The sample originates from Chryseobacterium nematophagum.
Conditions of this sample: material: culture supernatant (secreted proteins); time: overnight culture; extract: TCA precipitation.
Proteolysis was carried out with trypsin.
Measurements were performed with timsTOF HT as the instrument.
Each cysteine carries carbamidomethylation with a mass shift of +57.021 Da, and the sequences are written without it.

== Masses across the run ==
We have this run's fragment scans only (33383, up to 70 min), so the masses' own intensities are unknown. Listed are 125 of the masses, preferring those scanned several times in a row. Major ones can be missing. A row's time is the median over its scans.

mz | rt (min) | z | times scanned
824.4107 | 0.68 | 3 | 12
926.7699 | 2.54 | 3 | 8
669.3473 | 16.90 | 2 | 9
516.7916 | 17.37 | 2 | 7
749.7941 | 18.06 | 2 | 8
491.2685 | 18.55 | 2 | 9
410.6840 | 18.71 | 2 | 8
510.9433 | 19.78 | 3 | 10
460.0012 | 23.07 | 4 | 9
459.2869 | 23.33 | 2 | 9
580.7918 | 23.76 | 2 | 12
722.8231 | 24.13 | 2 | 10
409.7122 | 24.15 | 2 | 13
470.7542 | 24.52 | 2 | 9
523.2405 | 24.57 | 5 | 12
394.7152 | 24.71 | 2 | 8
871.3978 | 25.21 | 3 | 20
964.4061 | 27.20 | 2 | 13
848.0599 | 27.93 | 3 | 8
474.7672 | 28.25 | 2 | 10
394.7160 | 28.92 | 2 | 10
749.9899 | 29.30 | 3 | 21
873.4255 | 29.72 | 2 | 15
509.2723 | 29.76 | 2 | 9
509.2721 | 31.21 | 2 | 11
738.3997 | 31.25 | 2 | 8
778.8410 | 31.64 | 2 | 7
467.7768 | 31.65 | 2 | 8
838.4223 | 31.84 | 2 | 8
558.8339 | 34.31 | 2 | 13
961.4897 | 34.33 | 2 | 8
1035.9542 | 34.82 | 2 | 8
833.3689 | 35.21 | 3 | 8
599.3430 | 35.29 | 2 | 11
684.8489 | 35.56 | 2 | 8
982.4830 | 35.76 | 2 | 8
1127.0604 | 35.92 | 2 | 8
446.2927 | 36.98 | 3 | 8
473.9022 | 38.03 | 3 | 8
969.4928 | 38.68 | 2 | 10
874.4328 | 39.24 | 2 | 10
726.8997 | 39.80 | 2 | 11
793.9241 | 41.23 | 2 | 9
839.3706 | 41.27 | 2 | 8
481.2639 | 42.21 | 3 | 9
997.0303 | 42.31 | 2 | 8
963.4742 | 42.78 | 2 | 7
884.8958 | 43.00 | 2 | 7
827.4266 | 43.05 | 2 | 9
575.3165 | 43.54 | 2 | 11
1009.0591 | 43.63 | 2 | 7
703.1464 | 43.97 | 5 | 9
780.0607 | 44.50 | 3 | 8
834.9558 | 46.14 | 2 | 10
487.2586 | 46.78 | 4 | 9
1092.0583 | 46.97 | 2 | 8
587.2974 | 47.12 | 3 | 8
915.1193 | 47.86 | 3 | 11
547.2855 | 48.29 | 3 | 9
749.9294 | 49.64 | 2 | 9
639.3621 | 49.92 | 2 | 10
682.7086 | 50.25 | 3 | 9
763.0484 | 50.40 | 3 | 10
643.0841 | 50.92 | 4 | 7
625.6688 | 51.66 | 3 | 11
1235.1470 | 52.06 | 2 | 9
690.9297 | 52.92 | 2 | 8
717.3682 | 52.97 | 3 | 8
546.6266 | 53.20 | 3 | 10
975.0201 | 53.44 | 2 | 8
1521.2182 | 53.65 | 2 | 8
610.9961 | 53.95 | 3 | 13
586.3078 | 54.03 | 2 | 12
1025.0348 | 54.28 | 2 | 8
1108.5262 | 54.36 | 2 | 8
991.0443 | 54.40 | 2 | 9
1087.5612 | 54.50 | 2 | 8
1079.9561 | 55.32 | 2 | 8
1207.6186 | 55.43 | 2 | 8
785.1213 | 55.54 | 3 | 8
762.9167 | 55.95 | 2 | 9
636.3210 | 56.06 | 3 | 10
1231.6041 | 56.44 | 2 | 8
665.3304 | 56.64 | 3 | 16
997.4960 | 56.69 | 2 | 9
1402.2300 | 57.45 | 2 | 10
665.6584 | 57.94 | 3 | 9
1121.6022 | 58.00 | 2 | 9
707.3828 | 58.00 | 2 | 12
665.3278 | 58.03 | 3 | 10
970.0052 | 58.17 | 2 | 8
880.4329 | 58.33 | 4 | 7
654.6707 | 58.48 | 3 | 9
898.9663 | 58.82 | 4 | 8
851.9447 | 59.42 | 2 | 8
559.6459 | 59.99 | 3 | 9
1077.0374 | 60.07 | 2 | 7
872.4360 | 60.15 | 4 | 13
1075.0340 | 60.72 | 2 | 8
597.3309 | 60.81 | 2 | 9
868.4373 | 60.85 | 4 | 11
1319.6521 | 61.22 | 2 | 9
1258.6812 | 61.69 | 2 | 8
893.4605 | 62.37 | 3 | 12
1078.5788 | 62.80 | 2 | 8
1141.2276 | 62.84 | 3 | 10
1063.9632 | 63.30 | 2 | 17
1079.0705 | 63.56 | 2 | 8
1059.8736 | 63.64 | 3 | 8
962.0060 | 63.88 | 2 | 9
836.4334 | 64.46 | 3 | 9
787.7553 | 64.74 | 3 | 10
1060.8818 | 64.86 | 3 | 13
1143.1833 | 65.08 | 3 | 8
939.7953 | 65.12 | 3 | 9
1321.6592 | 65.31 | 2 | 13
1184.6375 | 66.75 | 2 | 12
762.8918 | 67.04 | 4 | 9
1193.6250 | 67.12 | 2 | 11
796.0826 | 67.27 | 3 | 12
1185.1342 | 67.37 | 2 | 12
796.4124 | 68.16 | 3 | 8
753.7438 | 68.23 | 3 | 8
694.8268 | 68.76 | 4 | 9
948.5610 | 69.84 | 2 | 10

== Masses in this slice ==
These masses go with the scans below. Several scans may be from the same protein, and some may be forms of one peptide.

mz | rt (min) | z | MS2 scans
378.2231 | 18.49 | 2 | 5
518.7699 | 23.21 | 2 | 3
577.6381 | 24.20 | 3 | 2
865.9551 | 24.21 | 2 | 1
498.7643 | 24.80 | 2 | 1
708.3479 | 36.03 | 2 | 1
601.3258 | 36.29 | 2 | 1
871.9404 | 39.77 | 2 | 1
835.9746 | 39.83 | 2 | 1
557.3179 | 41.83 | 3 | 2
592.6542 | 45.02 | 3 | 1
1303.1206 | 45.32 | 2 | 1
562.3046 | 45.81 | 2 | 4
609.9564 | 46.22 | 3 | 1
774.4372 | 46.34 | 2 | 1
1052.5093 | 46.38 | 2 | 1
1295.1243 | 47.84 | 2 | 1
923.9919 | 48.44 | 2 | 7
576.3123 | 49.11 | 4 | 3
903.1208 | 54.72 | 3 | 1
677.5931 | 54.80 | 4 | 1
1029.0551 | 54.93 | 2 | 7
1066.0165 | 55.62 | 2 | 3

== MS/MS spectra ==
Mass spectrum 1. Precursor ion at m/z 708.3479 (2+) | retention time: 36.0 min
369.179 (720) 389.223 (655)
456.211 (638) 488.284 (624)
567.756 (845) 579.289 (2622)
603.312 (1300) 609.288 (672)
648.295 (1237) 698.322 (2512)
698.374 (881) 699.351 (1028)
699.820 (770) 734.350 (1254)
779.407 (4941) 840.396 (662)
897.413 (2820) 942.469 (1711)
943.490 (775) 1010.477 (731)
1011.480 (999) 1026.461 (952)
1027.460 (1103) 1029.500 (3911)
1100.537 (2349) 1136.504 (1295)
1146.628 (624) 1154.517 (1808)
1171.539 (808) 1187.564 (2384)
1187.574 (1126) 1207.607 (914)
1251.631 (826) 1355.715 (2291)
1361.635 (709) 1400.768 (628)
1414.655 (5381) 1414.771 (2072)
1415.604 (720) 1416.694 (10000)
Ions assigned: 579.29 y_5; 779.41 y_7 +TV; 942.47 y_8 +Y; 1029.50 y_9 +S; 1100.54 y_10 +A; 1187.56 y_11 +S; 369.18 b_4-H2O; 456.21 b_5-H2O
Matches: {"DLSASYTVGNFNK": "99%"}
From: SusF/SusE family outer membrane protein (D1632_09155, A0A3M7LAJ1)

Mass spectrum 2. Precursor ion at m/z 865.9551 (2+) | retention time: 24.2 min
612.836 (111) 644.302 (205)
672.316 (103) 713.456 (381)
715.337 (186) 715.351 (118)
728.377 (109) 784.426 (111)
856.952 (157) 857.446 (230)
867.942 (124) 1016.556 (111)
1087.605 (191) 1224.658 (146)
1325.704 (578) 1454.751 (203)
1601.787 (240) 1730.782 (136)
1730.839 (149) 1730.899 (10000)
Ions assigned: 713.46 y_6; 1016.56 y_9 +SSE; 1087.61 y_10 +A; 1224.66 y_11 +H; 612.84 y_11(2+); 1325.70 y_12 +T; 1454.75 y_13 +E; 784.43 y_14(2+) +L; 644.30 b_5; 715.34 b_6 +A; 672.32 b_12(2+); 856.95 p-H2O(2+); 857.45 p-NH3(2+); 1730.90 p
Matches: {"YLETHASSEPEVLKK": "99%"}
From: O-methyltransferase (D1631_17660, A0A3M7TKU2)

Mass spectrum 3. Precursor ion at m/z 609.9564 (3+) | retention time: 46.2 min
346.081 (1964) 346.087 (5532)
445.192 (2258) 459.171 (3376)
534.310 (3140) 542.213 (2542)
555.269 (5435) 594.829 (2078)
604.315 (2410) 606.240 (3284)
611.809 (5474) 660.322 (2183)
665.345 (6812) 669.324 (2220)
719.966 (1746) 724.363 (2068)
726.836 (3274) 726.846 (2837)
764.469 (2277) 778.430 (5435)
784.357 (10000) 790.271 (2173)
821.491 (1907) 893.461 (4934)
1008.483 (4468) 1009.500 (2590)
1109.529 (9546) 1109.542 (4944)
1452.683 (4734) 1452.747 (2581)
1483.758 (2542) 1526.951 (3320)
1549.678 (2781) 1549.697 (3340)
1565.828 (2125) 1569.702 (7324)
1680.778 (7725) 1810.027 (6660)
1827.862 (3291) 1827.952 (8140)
Ions assigned: 534.31 y_4; 665.35 y_5 +M; 778.43 y_6 +I; 893.46 y_7 +D; 1008.48 y_8 +D; 1109.53 y_9 +T; 555.27 y_9(2+); 611.81 y_10(2+) +L; 669.32 y_11(2+) +D; 726.84 y_12(2+) +D; 784.36 y_13(2+) +D; 1680.78 y_14 +L; 606.24 b_5; 660.32 y_11-H2O(2+); 1549.68 y_13-H2O; 346.09 int DDD; 445.19 int DDLT; 459.17 int LDDD
Matches: {"FLDDDLTDDIMCVKK": "99%"}
From: Alpha-lactalbumin (LALBA, P00711, Bos taurus), a common contaminant

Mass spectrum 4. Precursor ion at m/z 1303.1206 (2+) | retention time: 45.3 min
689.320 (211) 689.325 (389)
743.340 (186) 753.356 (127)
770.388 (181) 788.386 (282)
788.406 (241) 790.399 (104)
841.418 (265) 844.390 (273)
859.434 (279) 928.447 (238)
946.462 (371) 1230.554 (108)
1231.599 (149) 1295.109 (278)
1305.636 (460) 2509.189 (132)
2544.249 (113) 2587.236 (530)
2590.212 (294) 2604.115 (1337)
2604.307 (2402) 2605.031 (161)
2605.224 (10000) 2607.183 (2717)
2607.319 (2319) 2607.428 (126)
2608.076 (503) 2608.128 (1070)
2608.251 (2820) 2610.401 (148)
Ions assigned: 743.34 y_7; 844.39 y_8 +T; 689.33 b_6; 788.39 b_7 +V; 859.43 b_8 +A; 946.46 b_9 +S; 770.39 b_7-H2O; 841.42 b_8-H2O; 928.45 b_9-H2O; 2605.22 p
Matches: {"TWSSNLVASPSENIQFTGATGM(ox)YK": "90%"}
From: SusF/SusE family outer membrane protein (D1632_09155, A0A3M7LAJ1)

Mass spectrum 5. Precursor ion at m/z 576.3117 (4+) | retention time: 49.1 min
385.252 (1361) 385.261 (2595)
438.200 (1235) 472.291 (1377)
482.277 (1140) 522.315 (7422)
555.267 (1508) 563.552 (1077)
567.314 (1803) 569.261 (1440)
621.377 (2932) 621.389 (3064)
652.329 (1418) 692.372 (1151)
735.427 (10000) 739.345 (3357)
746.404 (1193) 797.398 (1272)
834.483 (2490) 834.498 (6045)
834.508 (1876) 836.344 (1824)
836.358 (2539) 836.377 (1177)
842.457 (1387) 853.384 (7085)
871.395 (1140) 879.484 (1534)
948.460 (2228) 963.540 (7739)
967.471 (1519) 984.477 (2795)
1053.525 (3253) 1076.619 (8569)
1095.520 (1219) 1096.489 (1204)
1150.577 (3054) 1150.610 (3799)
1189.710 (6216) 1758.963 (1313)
Ions assigned: none made
Matches: none found

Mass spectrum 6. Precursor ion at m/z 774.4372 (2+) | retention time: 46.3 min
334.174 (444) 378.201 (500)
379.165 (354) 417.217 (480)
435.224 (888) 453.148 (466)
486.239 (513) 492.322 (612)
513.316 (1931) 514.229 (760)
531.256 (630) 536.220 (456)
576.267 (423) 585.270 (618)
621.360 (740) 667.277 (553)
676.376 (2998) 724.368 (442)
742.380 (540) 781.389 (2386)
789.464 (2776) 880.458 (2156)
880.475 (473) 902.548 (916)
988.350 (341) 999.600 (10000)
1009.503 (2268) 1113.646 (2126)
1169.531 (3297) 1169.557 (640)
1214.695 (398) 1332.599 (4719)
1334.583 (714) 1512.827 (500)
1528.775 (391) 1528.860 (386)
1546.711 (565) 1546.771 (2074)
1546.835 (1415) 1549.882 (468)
Ions assigned: 513.32 y_5; 676.38 y_6 +Y; 789.46 y_7 +L; 902.55 y_8 +I; 999.60 y_9 +P; 1113.65 y_10 +N; 1214.70 y_11 +T; 334.17 b_3 +GIY; 435.22 b_4 +T; 417.22 b_4-H2O; 531.26 b_5-H2O; 742.38 b_7-NH3; 378.20 int IYT; 379.17 int YTN
Matches: {"GIYTNPILYPAVAR": "99%"}
From: Aminotransferase class I/II-fold pyridoxal phosphate-dependent enzyme (D1631_09945, A0A3M7TFD4)

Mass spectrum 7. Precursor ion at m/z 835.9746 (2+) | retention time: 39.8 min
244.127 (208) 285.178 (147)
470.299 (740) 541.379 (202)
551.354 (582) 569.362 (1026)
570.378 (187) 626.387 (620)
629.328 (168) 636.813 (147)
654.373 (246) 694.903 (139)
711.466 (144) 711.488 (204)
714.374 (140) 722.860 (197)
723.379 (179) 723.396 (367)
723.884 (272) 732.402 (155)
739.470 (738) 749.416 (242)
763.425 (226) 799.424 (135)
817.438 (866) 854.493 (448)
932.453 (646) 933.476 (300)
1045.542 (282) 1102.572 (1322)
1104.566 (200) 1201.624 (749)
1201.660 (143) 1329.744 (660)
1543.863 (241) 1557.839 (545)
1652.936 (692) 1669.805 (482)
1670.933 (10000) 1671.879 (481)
Ions assigned: 654.37 y_5; 817.44 y_6 +Y; 932.45 y_7 +N(deam); 1045.54 y_8 +I; 1102.57 y_9 +G; 1201.62 y_10 +V; 1329.74 y_11 +K; 1557.84 y_13 +LD; 470.30 b_4; 569.36 b_5 +V; 626.39 b_6 +G; 739.47 b_7 +I; 854.49 b_8 +N(deam); 714.37 y_12-NH3(2+); 551.35 b_5-H2O; 1670.93 p
Matches: {"ILDKVGIN(deam)YWLAHK": "99%"}
From: Alpha-lactalbumin (LALBA, P00711, Bos taurus), a common contaminant

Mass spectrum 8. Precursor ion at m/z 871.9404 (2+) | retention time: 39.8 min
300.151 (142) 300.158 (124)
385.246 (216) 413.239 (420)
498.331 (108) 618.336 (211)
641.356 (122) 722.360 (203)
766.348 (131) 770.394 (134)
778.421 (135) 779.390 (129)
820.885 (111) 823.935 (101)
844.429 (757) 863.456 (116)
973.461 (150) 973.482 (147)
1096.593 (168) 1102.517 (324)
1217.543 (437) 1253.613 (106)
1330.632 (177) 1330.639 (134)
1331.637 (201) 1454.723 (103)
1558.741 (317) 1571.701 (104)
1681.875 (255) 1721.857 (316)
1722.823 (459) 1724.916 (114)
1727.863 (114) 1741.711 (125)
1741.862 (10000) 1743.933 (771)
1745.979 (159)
Ions assigned: 618.34 y_4; 844.43 y_6 +PE; 973.48 y_7 +E; 1102.52 y_8 +E; 1217.54 y_9 +D; 1330.63 y_10 +I; 722.36 y_11(2+) +L; 1558.74 y_12 +D; 300.16 b_3 +AID; 413.24 b_4 +L; 641.36 b_6 +ID; 770.39 b_7 +E; 385.25 a_4; 1331.64 y_10 13C
Matches: {"AIDLIDEEPEWREK": "99%"}
From: Aminotransferase class I/II-fold pyridoxal phosphate-dependent enzyme (D1631_09945, A0A3M7TFD4)

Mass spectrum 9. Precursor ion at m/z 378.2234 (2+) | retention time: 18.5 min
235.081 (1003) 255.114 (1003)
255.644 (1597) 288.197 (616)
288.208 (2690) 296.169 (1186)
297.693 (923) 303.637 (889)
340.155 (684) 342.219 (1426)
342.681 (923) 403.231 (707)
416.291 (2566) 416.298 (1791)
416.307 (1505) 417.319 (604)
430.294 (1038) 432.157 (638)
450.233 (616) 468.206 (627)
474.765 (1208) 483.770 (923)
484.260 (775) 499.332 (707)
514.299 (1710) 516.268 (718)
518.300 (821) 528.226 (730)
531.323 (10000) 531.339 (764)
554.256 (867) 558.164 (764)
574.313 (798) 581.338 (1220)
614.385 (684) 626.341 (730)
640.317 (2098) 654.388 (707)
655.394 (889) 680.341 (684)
Ions assigned: none made
Matches: none found

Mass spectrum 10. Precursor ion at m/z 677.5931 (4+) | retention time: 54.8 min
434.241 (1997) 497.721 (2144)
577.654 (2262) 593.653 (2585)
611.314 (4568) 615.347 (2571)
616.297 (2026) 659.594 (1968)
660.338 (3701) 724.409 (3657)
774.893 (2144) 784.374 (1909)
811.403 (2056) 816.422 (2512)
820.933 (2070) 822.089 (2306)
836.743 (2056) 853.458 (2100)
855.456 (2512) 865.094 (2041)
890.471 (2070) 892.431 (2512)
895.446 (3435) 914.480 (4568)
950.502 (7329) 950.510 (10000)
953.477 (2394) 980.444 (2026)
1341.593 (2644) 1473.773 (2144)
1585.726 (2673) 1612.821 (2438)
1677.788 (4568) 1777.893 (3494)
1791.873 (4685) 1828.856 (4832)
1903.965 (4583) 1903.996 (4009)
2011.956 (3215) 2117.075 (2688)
Ions assigned: 611.31 y_5; 724.41 y_6 +L; 853.46 y_7 +E; 950.50 y_8 +P; 2117.08 y_18
Matches: {"SINFETATFKDFENIPELDIAHR": "60%"}
From: Aminotransferase class I/II-fold pyridoxal phosphate-dependent enzyme (D1631_09945, A0A3M7TFD4), if the peptide is right

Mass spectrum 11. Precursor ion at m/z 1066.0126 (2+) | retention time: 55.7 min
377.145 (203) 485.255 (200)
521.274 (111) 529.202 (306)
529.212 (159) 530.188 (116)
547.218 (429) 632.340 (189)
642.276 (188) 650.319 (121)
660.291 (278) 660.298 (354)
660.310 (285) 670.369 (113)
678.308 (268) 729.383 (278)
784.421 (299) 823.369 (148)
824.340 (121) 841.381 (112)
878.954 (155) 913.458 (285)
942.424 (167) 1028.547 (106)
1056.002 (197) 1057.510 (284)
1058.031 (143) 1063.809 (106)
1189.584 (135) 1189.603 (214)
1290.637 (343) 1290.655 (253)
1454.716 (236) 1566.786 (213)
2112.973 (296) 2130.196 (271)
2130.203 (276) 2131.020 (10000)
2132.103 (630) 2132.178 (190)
Ions assigned: 485.26 y_3 +YFR; 670.37 y_5 +GK; 784.42 y_6 +N; 913.46 y_7 +E; 1189.60 y_9 +YL; 1290.66 y_10 +T; 1566.79 y_12 +IY; 377.15 b_3 +DNF; 678.31 b_6 +STI; 841.38 b_7 +Y; 942.42 b_8 +T; 547.22 b_5-H2O; 660.30 b_6-H2O; 823.37 b_7-H2O; 824.34 b_7-NH3; 650.32 a_6; 1057.51 p-NH3(2+); 2131.02 p
Matches: {"DNFSTIYTYLENGKYFR": "99%"}
From: SusF/SusE family outer membrane protein (D1632_09155, A0A3M7LAJ1)

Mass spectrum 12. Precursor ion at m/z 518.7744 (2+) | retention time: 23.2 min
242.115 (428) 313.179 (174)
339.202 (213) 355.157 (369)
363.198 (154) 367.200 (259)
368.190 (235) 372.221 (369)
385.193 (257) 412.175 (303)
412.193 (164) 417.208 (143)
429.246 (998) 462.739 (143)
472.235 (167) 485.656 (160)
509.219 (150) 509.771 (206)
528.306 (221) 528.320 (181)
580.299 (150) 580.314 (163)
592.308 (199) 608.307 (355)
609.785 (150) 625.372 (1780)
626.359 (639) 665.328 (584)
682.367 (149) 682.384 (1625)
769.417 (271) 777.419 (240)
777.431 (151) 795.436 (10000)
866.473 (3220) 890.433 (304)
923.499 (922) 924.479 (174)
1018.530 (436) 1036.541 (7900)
Ions assigned: none made
Matches: unassigned

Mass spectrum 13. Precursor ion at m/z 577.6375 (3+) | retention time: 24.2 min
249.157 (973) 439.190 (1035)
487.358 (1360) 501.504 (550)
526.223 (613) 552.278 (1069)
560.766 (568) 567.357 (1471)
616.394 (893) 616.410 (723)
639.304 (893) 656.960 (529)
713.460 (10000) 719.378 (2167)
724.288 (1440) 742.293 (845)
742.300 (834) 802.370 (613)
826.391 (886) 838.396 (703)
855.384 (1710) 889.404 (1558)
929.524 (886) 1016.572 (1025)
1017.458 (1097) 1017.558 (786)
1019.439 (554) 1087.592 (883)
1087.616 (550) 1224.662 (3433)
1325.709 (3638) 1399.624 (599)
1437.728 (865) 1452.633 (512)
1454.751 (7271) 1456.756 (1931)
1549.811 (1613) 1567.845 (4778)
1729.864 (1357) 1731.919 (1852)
Same neutral mass as scan 2, at another charge and at about the same time. Recurring here: that scan's y_6, y_9, y_10, y_11, y_12 and y_13.
Ions assigned: 487.36 y_4; 616.41 y_5 +E; 713.46 y_6 +P; 929.52 y_8 +SE; 1016.57 y_9 +S; 1087.59 y_10 +A; 1224.66 y_11 +H; 1325.71 y_12 +T; 1454.75 y_13 +E; 1567.85 y_14 +L; 802.37 b_7; 889.40 b_8 +S; 1437.73 y_13-NH3; 719.38 y_13-NH3(2+); 1549.81 y_14-H2O; 249.16 a_2
Matches: {"YLETHASSEPEVLKK": "99%"}
From: O-methyltransferase (D1631_17660, A0A3M7TKU2)

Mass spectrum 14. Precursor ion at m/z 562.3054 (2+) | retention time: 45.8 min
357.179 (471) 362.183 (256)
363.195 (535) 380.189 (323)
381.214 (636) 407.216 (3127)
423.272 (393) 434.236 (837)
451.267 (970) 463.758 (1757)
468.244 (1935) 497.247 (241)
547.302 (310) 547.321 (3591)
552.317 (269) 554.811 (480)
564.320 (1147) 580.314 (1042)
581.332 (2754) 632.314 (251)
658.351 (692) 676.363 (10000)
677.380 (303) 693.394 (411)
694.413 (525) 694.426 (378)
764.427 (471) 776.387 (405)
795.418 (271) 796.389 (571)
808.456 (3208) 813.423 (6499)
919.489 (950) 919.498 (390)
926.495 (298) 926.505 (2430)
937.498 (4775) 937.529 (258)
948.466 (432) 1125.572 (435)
Ions assigned: 381.21 y_3 +SFK; 468.24 y_4 +S; 581.33 y_5 +L; 694.41 y_6 +I; 808.46 y_7 +N; 937.50 y_8 +E; 677.38 y_6-NH3; 919.49 y_8-H2O; 357.18 int ENI
Matches: {"SVENILSSFK": "99%"}
From: DNA starvation/stationary phase protection protein (D1631_01490, A0A3M7TES5)

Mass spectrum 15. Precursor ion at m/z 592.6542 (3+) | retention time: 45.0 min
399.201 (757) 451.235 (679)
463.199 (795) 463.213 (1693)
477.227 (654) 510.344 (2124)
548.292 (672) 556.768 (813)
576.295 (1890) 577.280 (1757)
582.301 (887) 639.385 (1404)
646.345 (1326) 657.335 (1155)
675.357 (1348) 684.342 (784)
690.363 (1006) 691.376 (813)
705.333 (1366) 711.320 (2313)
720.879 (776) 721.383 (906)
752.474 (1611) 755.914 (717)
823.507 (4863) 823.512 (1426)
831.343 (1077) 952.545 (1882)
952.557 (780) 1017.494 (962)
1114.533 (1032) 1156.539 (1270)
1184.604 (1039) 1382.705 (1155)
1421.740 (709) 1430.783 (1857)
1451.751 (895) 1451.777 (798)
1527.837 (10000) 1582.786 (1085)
Ions assigned: 510.34 y_4; 639.39 y_5 +E; 752.47 y_6 +L; 823.51 y_7 +A; 952.55 y_8 +E; 1430.78 y_12; 1527.84 y_13 +P; 711.32 b_6; 477.23 b_8(2+) +LE; 755.91 y_13-NH3(2+); 451.24 int ALEH; 576.30 int PHNNL; 705.33 int PHNNLE
Matches: {"TFPHNNLEALEHILK": "99%"}
From: Aminotransferase class I/II-fold pyridoxal phosphate-dependent enzyme (D1631_09945, A0A3M7TFD4)

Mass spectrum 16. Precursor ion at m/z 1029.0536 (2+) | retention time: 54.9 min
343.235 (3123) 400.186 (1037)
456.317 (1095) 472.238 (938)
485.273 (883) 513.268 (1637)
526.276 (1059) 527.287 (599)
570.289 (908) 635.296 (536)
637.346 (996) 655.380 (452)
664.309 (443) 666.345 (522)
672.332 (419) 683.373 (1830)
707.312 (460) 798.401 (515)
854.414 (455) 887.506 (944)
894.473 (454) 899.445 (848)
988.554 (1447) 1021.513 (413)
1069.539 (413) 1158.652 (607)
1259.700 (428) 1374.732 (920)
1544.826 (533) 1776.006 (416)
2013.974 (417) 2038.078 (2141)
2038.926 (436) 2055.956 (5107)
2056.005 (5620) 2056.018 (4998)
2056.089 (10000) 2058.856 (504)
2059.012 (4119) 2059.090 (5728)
Ions assigned: 343.24 y_3 +PVK; 456.32 y_4 +I; 887.51 y_8; 988.55 y_9 +T; 1158.65 y_11 +GI; 1259.70 y_12 +T; 1374.73 y_13 +D; 1544.83 y_15 +GL; 400.19 b_4; 513.27 b_5 +L; 570.29 b_6 +G; 683.37 b_7 +L; 798.40 b_8 +D; 899.45 b_9 +T; 1069.54 b_11 +GI; 666.35 b_7-NH3; 485.27 a_5; 655.38 a_7
Matches: {"GLNDLGLDTGITCSAIIPVK": "99%"}
From: Aminotransferase class I/II-fold pyridoxal phosphate-dependent enzyme (D1631_09945, A0A3M7TFD4)

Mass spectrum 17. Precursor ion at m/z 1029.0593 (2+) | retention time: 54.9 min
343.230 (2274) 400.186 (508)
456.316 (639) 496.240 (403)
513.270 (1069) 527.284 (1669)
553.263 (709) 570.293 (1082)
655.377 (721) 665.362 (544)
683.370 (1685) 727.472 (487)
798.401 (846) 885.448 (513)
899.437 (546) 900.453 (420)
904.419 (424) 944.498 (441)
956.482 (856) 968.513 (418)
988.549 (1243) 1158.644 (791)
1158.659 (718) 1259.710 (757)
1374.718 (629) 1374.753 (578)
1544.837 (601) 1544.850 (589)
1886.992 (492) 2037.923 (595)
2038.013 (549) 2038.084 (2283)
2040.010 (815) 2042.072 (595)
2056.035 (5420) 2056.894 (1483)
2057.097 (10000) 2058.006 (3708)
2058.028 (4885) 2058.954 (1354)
The same precursor as scan 16 and at about the same time. Recurring here: that scan's b_9, y_3, y_4, y_9, y_11, y_12, y_13 and y_15.
Ions assigned: 343.23 y_3 +PVK; 456.32 y_4 +I; 727.47 y_7 +SAI; 988.55 y_9 +TC; 1158.66 y_11 +GI; 1259.71 y_12 +T; 1374.72 y_13 +D; 1544.84 y_15 +GL; 1886.99 y_18 +NDL; 400.19 b_4; 513.27 b_5 +L; 570.29 b_6 +G; 683.37 b_7 +L; 798.40 b_8 +D; 899.44 b_9 +T; 956.48 b_10 +G; 496.24 b_5-NH3; 553.26 b_6-NH3; 665.36 b_7-H2O; 655.38 a_7; 2057.10 p
Matches: {"GLNDLGLDTGITCSAIIPVK": "99%"}
From: Aminotransferase class I/II-fold pyridoxal phosphate-dependent enzyme (D1631_09945, A0A3M7TFD4)

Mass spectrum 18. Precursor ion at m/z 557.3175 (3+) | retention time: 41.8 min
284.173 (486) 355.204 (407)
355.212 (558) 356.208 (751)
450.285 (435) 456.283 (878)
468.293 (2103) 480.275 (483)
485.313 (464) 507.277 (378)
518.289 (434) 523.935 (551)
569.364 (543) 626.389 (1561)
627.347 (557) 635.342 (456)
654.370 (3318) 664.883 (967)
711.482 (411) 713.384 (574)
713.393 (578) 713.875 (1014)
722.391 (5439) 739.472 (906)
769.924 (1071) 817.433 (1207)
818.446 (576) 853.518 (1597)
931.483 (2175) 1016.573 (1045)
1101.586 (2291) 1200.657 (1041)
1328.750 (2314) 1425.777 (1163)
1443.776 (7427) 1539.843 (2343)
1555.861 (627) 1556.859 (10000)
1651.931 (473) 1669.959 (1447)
Relative to scan 7, the neutral mass is about 1.00 Da lighter. Recurring here: scan 7's b_5, b_6, b_7, y_5 and y_6. Shifted by that mass: that scan's y_9 to 1101.59, y_11 to 1328.75, y_13 to 1556.86.
Ions assigned: 284.17 y_2 +HK; 355.21 y_3 +A; 468.29 y_4 +L; 654.37 y_5 +W; 817.43 y_6 +Y; 931.48 y_7 +N; 1101.59 y_9 +GI; 1200.66 y_10 +V; 1328.75 y_11 +K; 664.88 y_11(2+); 1443.78 y_12 +D; 722.39 y_12(2+); 1556.86 y_13 +L; 569.36 b_5; 626.39 b_6 +G; 739.47 b_7 +I; 853.52 b_8 +N; 1016.57 b_9 +Y; 450.29 y_4-H2O; 1425.78 y_12-H2O; 713.38 y_12-H2O(2+); 713.88 y_12-NH3(2+); 1539.84 y_13-NH3; 769.92 y_13-H2O(2+); 711.48 a_7; 456.28 int LDKV
Matches: {"ILDKVGINYWLAHK": "99%"}
From: Alpha-lactalbumin (LALBA, P00711, Bos taurus), a common contaminant

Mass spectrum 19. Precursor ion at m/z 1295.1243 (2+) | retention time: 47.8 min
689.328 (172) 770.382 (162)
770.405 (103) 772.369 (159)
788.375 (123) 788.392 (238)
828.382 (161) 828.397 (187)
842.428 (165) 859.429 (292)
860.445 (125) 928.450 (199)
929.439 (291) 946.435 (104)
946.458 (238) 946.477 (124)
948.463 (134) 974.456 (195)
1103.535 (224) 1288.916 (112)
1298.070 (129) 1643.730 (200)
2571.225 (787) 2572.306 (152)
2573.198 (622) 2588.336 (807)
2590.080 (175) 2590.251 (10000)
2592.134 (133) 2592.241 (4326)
Compared with scan 4, the neutral mass is about 15.99 Da lighter. Shared peaks include that scan's b_6, b_7, b_8 and b_9. Shifted by that mass: that scan's y_8 to 828.40.
Ions assigned: 828.40 y_8; 1103.54 y_10 +QF; 689.33 b_6; 788.39 b_7 +V; 859.43 b_8 +A; 946.46 b_9 +S; 770.38 b_7-H2O; 928.45 b_9-H2O; 929.44 b_9-NH3
Matches: {"TWSSNLVASPSENIQFTGATGMYK": "90%"}
From: SusF/SusE family outer membrane protein (D1632_09155, A0A3M7LAJ1)

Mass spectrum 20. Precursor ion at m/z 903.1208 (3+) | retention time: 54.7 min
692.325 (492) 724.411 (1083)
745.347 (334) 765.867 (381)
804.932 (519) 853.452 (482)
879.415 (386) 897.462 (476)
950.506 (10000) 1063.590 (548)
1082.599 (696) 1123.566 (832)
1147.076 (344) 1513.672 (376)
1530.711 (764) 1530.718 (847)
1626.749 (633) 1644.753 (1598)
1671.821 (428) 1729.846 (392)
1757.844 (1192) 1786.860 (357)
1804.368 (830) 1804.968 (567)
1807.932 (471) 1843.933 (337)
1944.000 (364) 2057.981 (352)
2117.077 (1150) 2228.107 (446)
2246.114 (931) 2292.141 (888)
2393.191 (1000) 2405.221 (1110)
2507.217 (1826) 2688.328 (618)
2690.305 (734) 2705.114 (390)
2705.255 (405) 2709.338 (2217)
Ions assigned: 724.41 y_6; 853.45 y_7 +E; 950.51 y_8 +P; 1063.59 y_9 +I; 1843.93 y_15; 2117.08 y_18 +TAT; 2246.11 y_19 +E; 1123.57 y_19(2+); 2393.19 y_20 +F; 2507.22 y_21 +N; 692.33 b_6; 1530.71 b_13; 765.87 b_13(2+); 1644.75 b_14 +N; 1757.84 b_15 +I; 879.42 b_15(2+); 2228.11 y_19-H2O; 745.35 b_7-H2O; 1513.67 b_13-NH3; 1626.75 b_14-H2O; 1729.85 a_15
Matches: {"SINFETATFKDFENIPELDIAHR": "99%"}
From: Aminotransferase class I/II-fold pyridoxal phosphate-dependent enzyme (D1631_09945, A0A3M7TFD4)

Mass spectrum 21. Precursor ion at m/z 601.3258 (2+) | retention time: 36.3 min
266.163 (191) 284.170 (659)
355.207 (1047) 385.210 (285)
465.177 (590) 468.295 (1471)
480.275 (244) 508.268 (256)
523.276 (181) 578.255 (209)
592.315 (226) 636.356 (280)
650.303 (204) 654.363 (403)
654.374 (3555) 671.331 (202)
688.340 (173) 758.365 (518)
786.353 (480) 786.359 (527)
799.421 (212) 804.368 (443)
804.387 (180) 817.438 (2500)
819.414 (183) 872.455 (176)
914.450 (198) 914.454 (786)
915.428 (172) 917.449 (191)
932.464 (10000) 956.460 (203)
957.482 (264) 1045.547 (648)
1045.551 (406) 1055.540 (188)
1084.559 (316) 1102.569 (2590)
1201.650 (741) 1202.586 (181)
Compared with scan 7, this peptide measures about 469.30 Da lighter. Recurring here: scan 7's y_5, y_6, y_7, y_8 and y_9.
Ions assigned: 284.17 y_2 +HK; 355.21 y_3 +A; 468.30 y_4 +L; 654.37 y_5 +W; 817.44 y_6 +Y; 932.46 y_7 +N(deam); 1045.55 y_8 +I; 523.28 y_8(2+); 1102.57 y_9 +G; 385.21 b_4; 1055.54 b_9; 266.16 y_2-H2O; 915.43 y_7-NH3; 592.32 p-H2O(2+); 465.18 int N(deam)YW; 508.27 int WLAH
Matches: {"VGIN(deam)YWLAHK": "99%"}
From: Alpha-lactalbumin (LALBA, P00711, Bos taurus), a common contaminant

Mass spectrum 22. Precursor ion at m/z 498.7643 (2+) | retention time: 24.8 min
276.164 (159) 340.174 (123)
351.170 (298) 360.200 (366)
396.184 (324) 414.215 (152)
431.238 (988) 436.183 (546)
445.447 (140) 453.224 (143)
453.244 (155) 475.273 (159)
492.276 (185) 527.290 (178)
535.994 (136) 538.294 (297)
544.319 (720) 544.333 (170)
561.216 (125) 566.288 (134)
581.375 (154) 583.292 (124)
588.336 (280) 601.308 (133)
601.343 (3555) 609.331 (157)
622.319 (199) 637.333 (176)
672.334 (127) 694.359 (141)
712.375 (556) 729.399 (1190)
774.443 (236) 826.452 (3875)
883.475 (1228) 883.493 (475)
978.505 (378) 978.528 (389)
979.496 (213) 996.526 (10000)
Ions assigned: 712.38 y_6; 694.36 y_6-H2O
Matches: {"LGNTFAM(ox)VK": "60%"}
From: Gliding motility-associated C-terminal domain-containing protein (D1632_17905, A0A3M7L881), if the peptide is right

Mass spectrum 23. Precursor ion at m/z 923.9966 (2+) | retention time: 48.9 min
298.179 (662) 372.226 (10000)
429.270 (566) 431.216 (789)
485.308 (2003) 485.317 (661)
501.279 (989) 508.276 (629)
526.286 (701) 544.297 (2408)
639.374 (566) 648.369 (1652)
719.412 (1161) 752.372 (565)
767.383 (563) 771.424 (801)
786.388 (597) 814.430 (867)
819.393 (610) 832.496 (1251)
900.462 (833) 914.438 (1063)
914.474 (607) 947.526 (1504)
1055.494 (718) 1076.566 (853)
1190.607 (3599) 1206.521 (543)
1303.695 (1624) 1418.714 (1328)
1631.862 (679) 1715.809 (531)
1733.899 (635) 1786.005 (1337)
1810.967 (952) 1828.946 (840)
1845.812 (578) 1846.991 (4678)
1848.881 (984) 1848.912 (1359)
Ions assigned: 372.23 y_3 +PQK; 485.31 y_4 +I; 648.37 y_5 +Y; 719.41 y_6 +A; 832.50 y_7 +L; 947.53 y_8 +D; 1076.57 y_9 +E; 1190.61 y_10 +N; 1303.70 y_11 +I; 1418.71 y_12 +D; 1733.90 y_15 +TTL; 429.27 b_4; 544.30 b_5 +D; 771.42 b_7 +IN; 900.46 b_8 +E; 298.18 b_3-H2O; 526.29 b_5-H2O; 639.37 b_6-H2O; 1846.99 p; 431.22 int TTLD
Matches: {"ITTLDINEDLAYIPQK": "99%"}
From: O-methyltransferase (D1631_17660, A0A3M7TKU2)

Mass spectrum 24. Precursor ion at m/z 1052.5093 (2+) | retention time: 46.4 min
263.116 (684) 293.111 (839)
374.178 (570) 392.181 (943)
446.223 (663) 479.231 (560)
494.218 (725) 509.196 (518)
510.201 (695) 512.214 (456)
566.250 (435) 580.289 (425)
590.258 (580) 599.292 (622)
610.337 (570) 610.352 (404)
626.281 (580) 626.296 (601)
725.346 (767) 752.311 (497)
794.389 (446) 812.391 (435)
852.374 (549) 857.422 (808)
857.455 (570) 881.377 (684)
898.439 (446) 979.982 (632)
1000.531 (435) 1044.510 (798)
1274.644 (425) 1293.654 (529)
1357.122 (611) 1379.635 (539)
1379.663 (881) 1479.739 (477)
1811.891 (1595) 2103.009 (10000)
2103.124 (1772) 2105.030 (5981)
Ions assigned: 610.34 y_5; 1379.66 y_12; 1811.89 y_16; 293.11 b_2 +EY; 392.18 b_3 +V; 626.28 b_5 +SF; 725.35 b_6 +V; 812.39 b_7 +S; 374.18 b_3-H2O
Matches: {"EYVSFVSSDYLGFTQHPK": "90%"}
From: Aminotransferase class I/II-fold pyridoxal phosphate-dependent enzyme (D1631_09945, A0A3M7TFD4)

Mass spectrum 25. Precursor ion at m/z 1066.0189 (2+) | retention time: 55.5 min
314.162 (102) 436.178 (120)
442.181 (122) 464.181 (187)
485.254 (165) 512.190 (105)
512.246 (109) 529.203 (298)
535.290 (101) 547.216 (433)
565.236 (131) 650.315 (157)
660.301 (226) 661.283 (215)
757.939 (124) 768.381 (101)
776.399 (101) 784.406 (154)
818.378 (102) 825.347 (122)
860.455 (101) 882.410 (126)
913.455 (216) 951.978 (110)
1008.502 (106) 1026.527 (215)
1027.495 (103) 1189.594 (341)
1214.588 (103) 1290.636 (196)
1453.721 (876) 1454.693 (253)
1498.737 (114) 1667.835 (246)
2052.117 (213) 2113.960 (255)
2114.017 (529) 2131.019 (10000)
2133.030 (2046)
Same precursor as scan 11 and at about the same time. The peaks in common include scan 11's y_3, y_6, y_7, y_9 and y_10.
Ions assigned: 485.25 y_3 +YFR; 784.41 y_6 +NGK; 913.46 y_7 +E; 1026.53 y_8 +L; 1189.59 y_9 +Y; 1290.64 y_10 +T; 1453.72 y_11 +Y; 1667.84 y_13 +TI; 1008.50 y_16(2+) +NFS; 464.18 b_4; 565.24 b_5 +T; 547.22 b_5-H2O; 660.30 b_6-H2O; 661.28 b_6-NH3; 2131.02 p
Matches: {"DNFSTIYTYLENGKYFR": "99%"}
From: SusF/SusE family outer membrane protein (D1632_09155, A0A3M7LAJ1)

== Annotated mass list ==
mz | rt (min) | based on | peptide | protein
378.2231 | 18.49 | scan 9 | unassigned | -
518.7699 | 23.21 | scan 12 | unassigned | -
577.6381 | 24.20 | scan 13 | YLETHASSEPEVLKK | O-methyltransferase (A0A3M7TKU2)
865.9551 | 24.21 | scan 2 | YLETHASSEPEVLKK | O-methyltransferase (A0A3M7TKU2)
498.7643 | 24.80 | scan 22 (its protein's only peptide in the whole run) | LGNTFAM(ox)VK (uncertain) | Gliding motility-associated C-terminal domain-containing protein (A0A3M7L881), if the peptide is right (rests on one peptide)
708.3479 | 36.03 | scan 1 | DLSASYTVGNFNK | SusF/SusE family outer membrane protein (A0A3M7LAJ1)
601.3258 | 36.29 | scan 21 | VGIN(deam)YWLAHK | LALBA of Bos taurus, a contaminant
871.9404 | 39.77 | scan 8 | AIDLIDEEPEWREK | Aminotransferase class I/II-fold pyridoxal phosphate-dependent enzyme (A0A3M7TFD4)
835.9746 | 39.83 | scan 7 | ILDKVGIN(deam)YWLAHK | LALBA of Bos taurus, a contaminant
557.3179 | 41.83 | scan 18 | ILDKVGINYWLAHK | LALBA of Bos taurus, a contaminant
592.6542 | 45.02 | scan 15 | TFPHNNLEALEHILK | Aminotransferase class I/II-fold pyridoxal phosphate-dependent enzyme (A0A3M7TFD4)
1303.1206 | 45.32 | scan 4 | TWSSNLVASPSENIQFTGATGM(ox)YK | SusF/SusE family outer membrane protein (A0A3M7LAJ1)
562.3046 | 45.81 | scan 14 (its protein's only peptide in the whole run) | SVENILSSFK | DNA starvation/stationary phase protection protein (A0A3M7TES5) (rests on one peptide)
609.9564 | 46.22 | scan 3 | FLDDDLTDDIMCVKK | LALBA of Bos taurus, a contaminant
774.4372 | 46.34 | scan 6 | GIYTNPILYPAVAR | Aminotransferase class I/II-fold pyridoxal phosphate-dependent enzyme (A0A3M7TFD4)
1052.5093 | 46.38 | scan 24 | EYVSFVSSDYLGFTQHPK | Aminotransferase class I/II-fold pyridoxal phosphate-dependent enzyme (A0A3M7TFD4)
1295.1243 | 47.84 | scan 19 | TWSSNLVASPSENIQFTGATGMYK | SusF/SusE family outer membrane protein (A0A3M7LAJ1)
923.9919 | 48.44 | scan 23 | ITTLDINEDLAYIPQK | O-methyltransferase (A0A3M7TKU2)
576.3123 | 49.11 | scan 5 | unassigned | -
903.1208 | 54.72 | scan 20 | SINFETATFKDFENIPELDIAHR | Aminotransferase class I/II-fold pyridoxal phosphate-dependent enzyme (A0A3M7TFD4)
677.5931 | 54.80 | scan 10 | SINFETATFKDFENIPELDIAHR (uncertain) | Aminotransferase class I/II-fold pyridoxal phosphate-dependent enzyme (A0A3M7TFD4), if the peptide is right
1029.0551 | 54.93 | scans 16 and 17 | GLNDLGLDTGITCSAIIPVK | Aminotransferase class I/II-fold pyridoxal phosphate-dependent enzyme (A0A3M7TFD4)
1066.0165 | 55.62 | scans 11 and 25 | DNFSTIYTYLENGKYFR | SusF/SusE family outer membrane protein (A0A3M7LAJ1)

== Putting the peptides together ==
- Scans 1, 4, 11, 19 and 25: 3 peptides of SusF/SusE family outer membrane protein (D1632_09155, A0A3M7LAJ1). These scans cover residues 96-108, 178-194 and 222-245 of its 368 residues.
- Scans 2, 13 and 23: 2 peptides of O-methyltransferase (D1631_17660, A0A3M7TKU2). These scans cover residues 14-28 and 88-103 of its 215 residues.
- Scans 3, 7, 18 and 21: 3 peptides of Alpha-lactalbumin (LALBA, P00711, Bos taurus), a common contaminant. These scans cover residues 99-127 of its 142 residues.
- Scans 6, 8, 15, 16, 17, 20 and 24: 6 peptides of Aminotransferase class I/II-fold pyridoxal phosphate-dependent enzyme (D1631_09945, A0A3M7TFD4). These scans cover residues 2-24, 65-82, 174-188, 307-320, 331-350 and 368-381 of its 418 residues. Scan 10 may belong here too.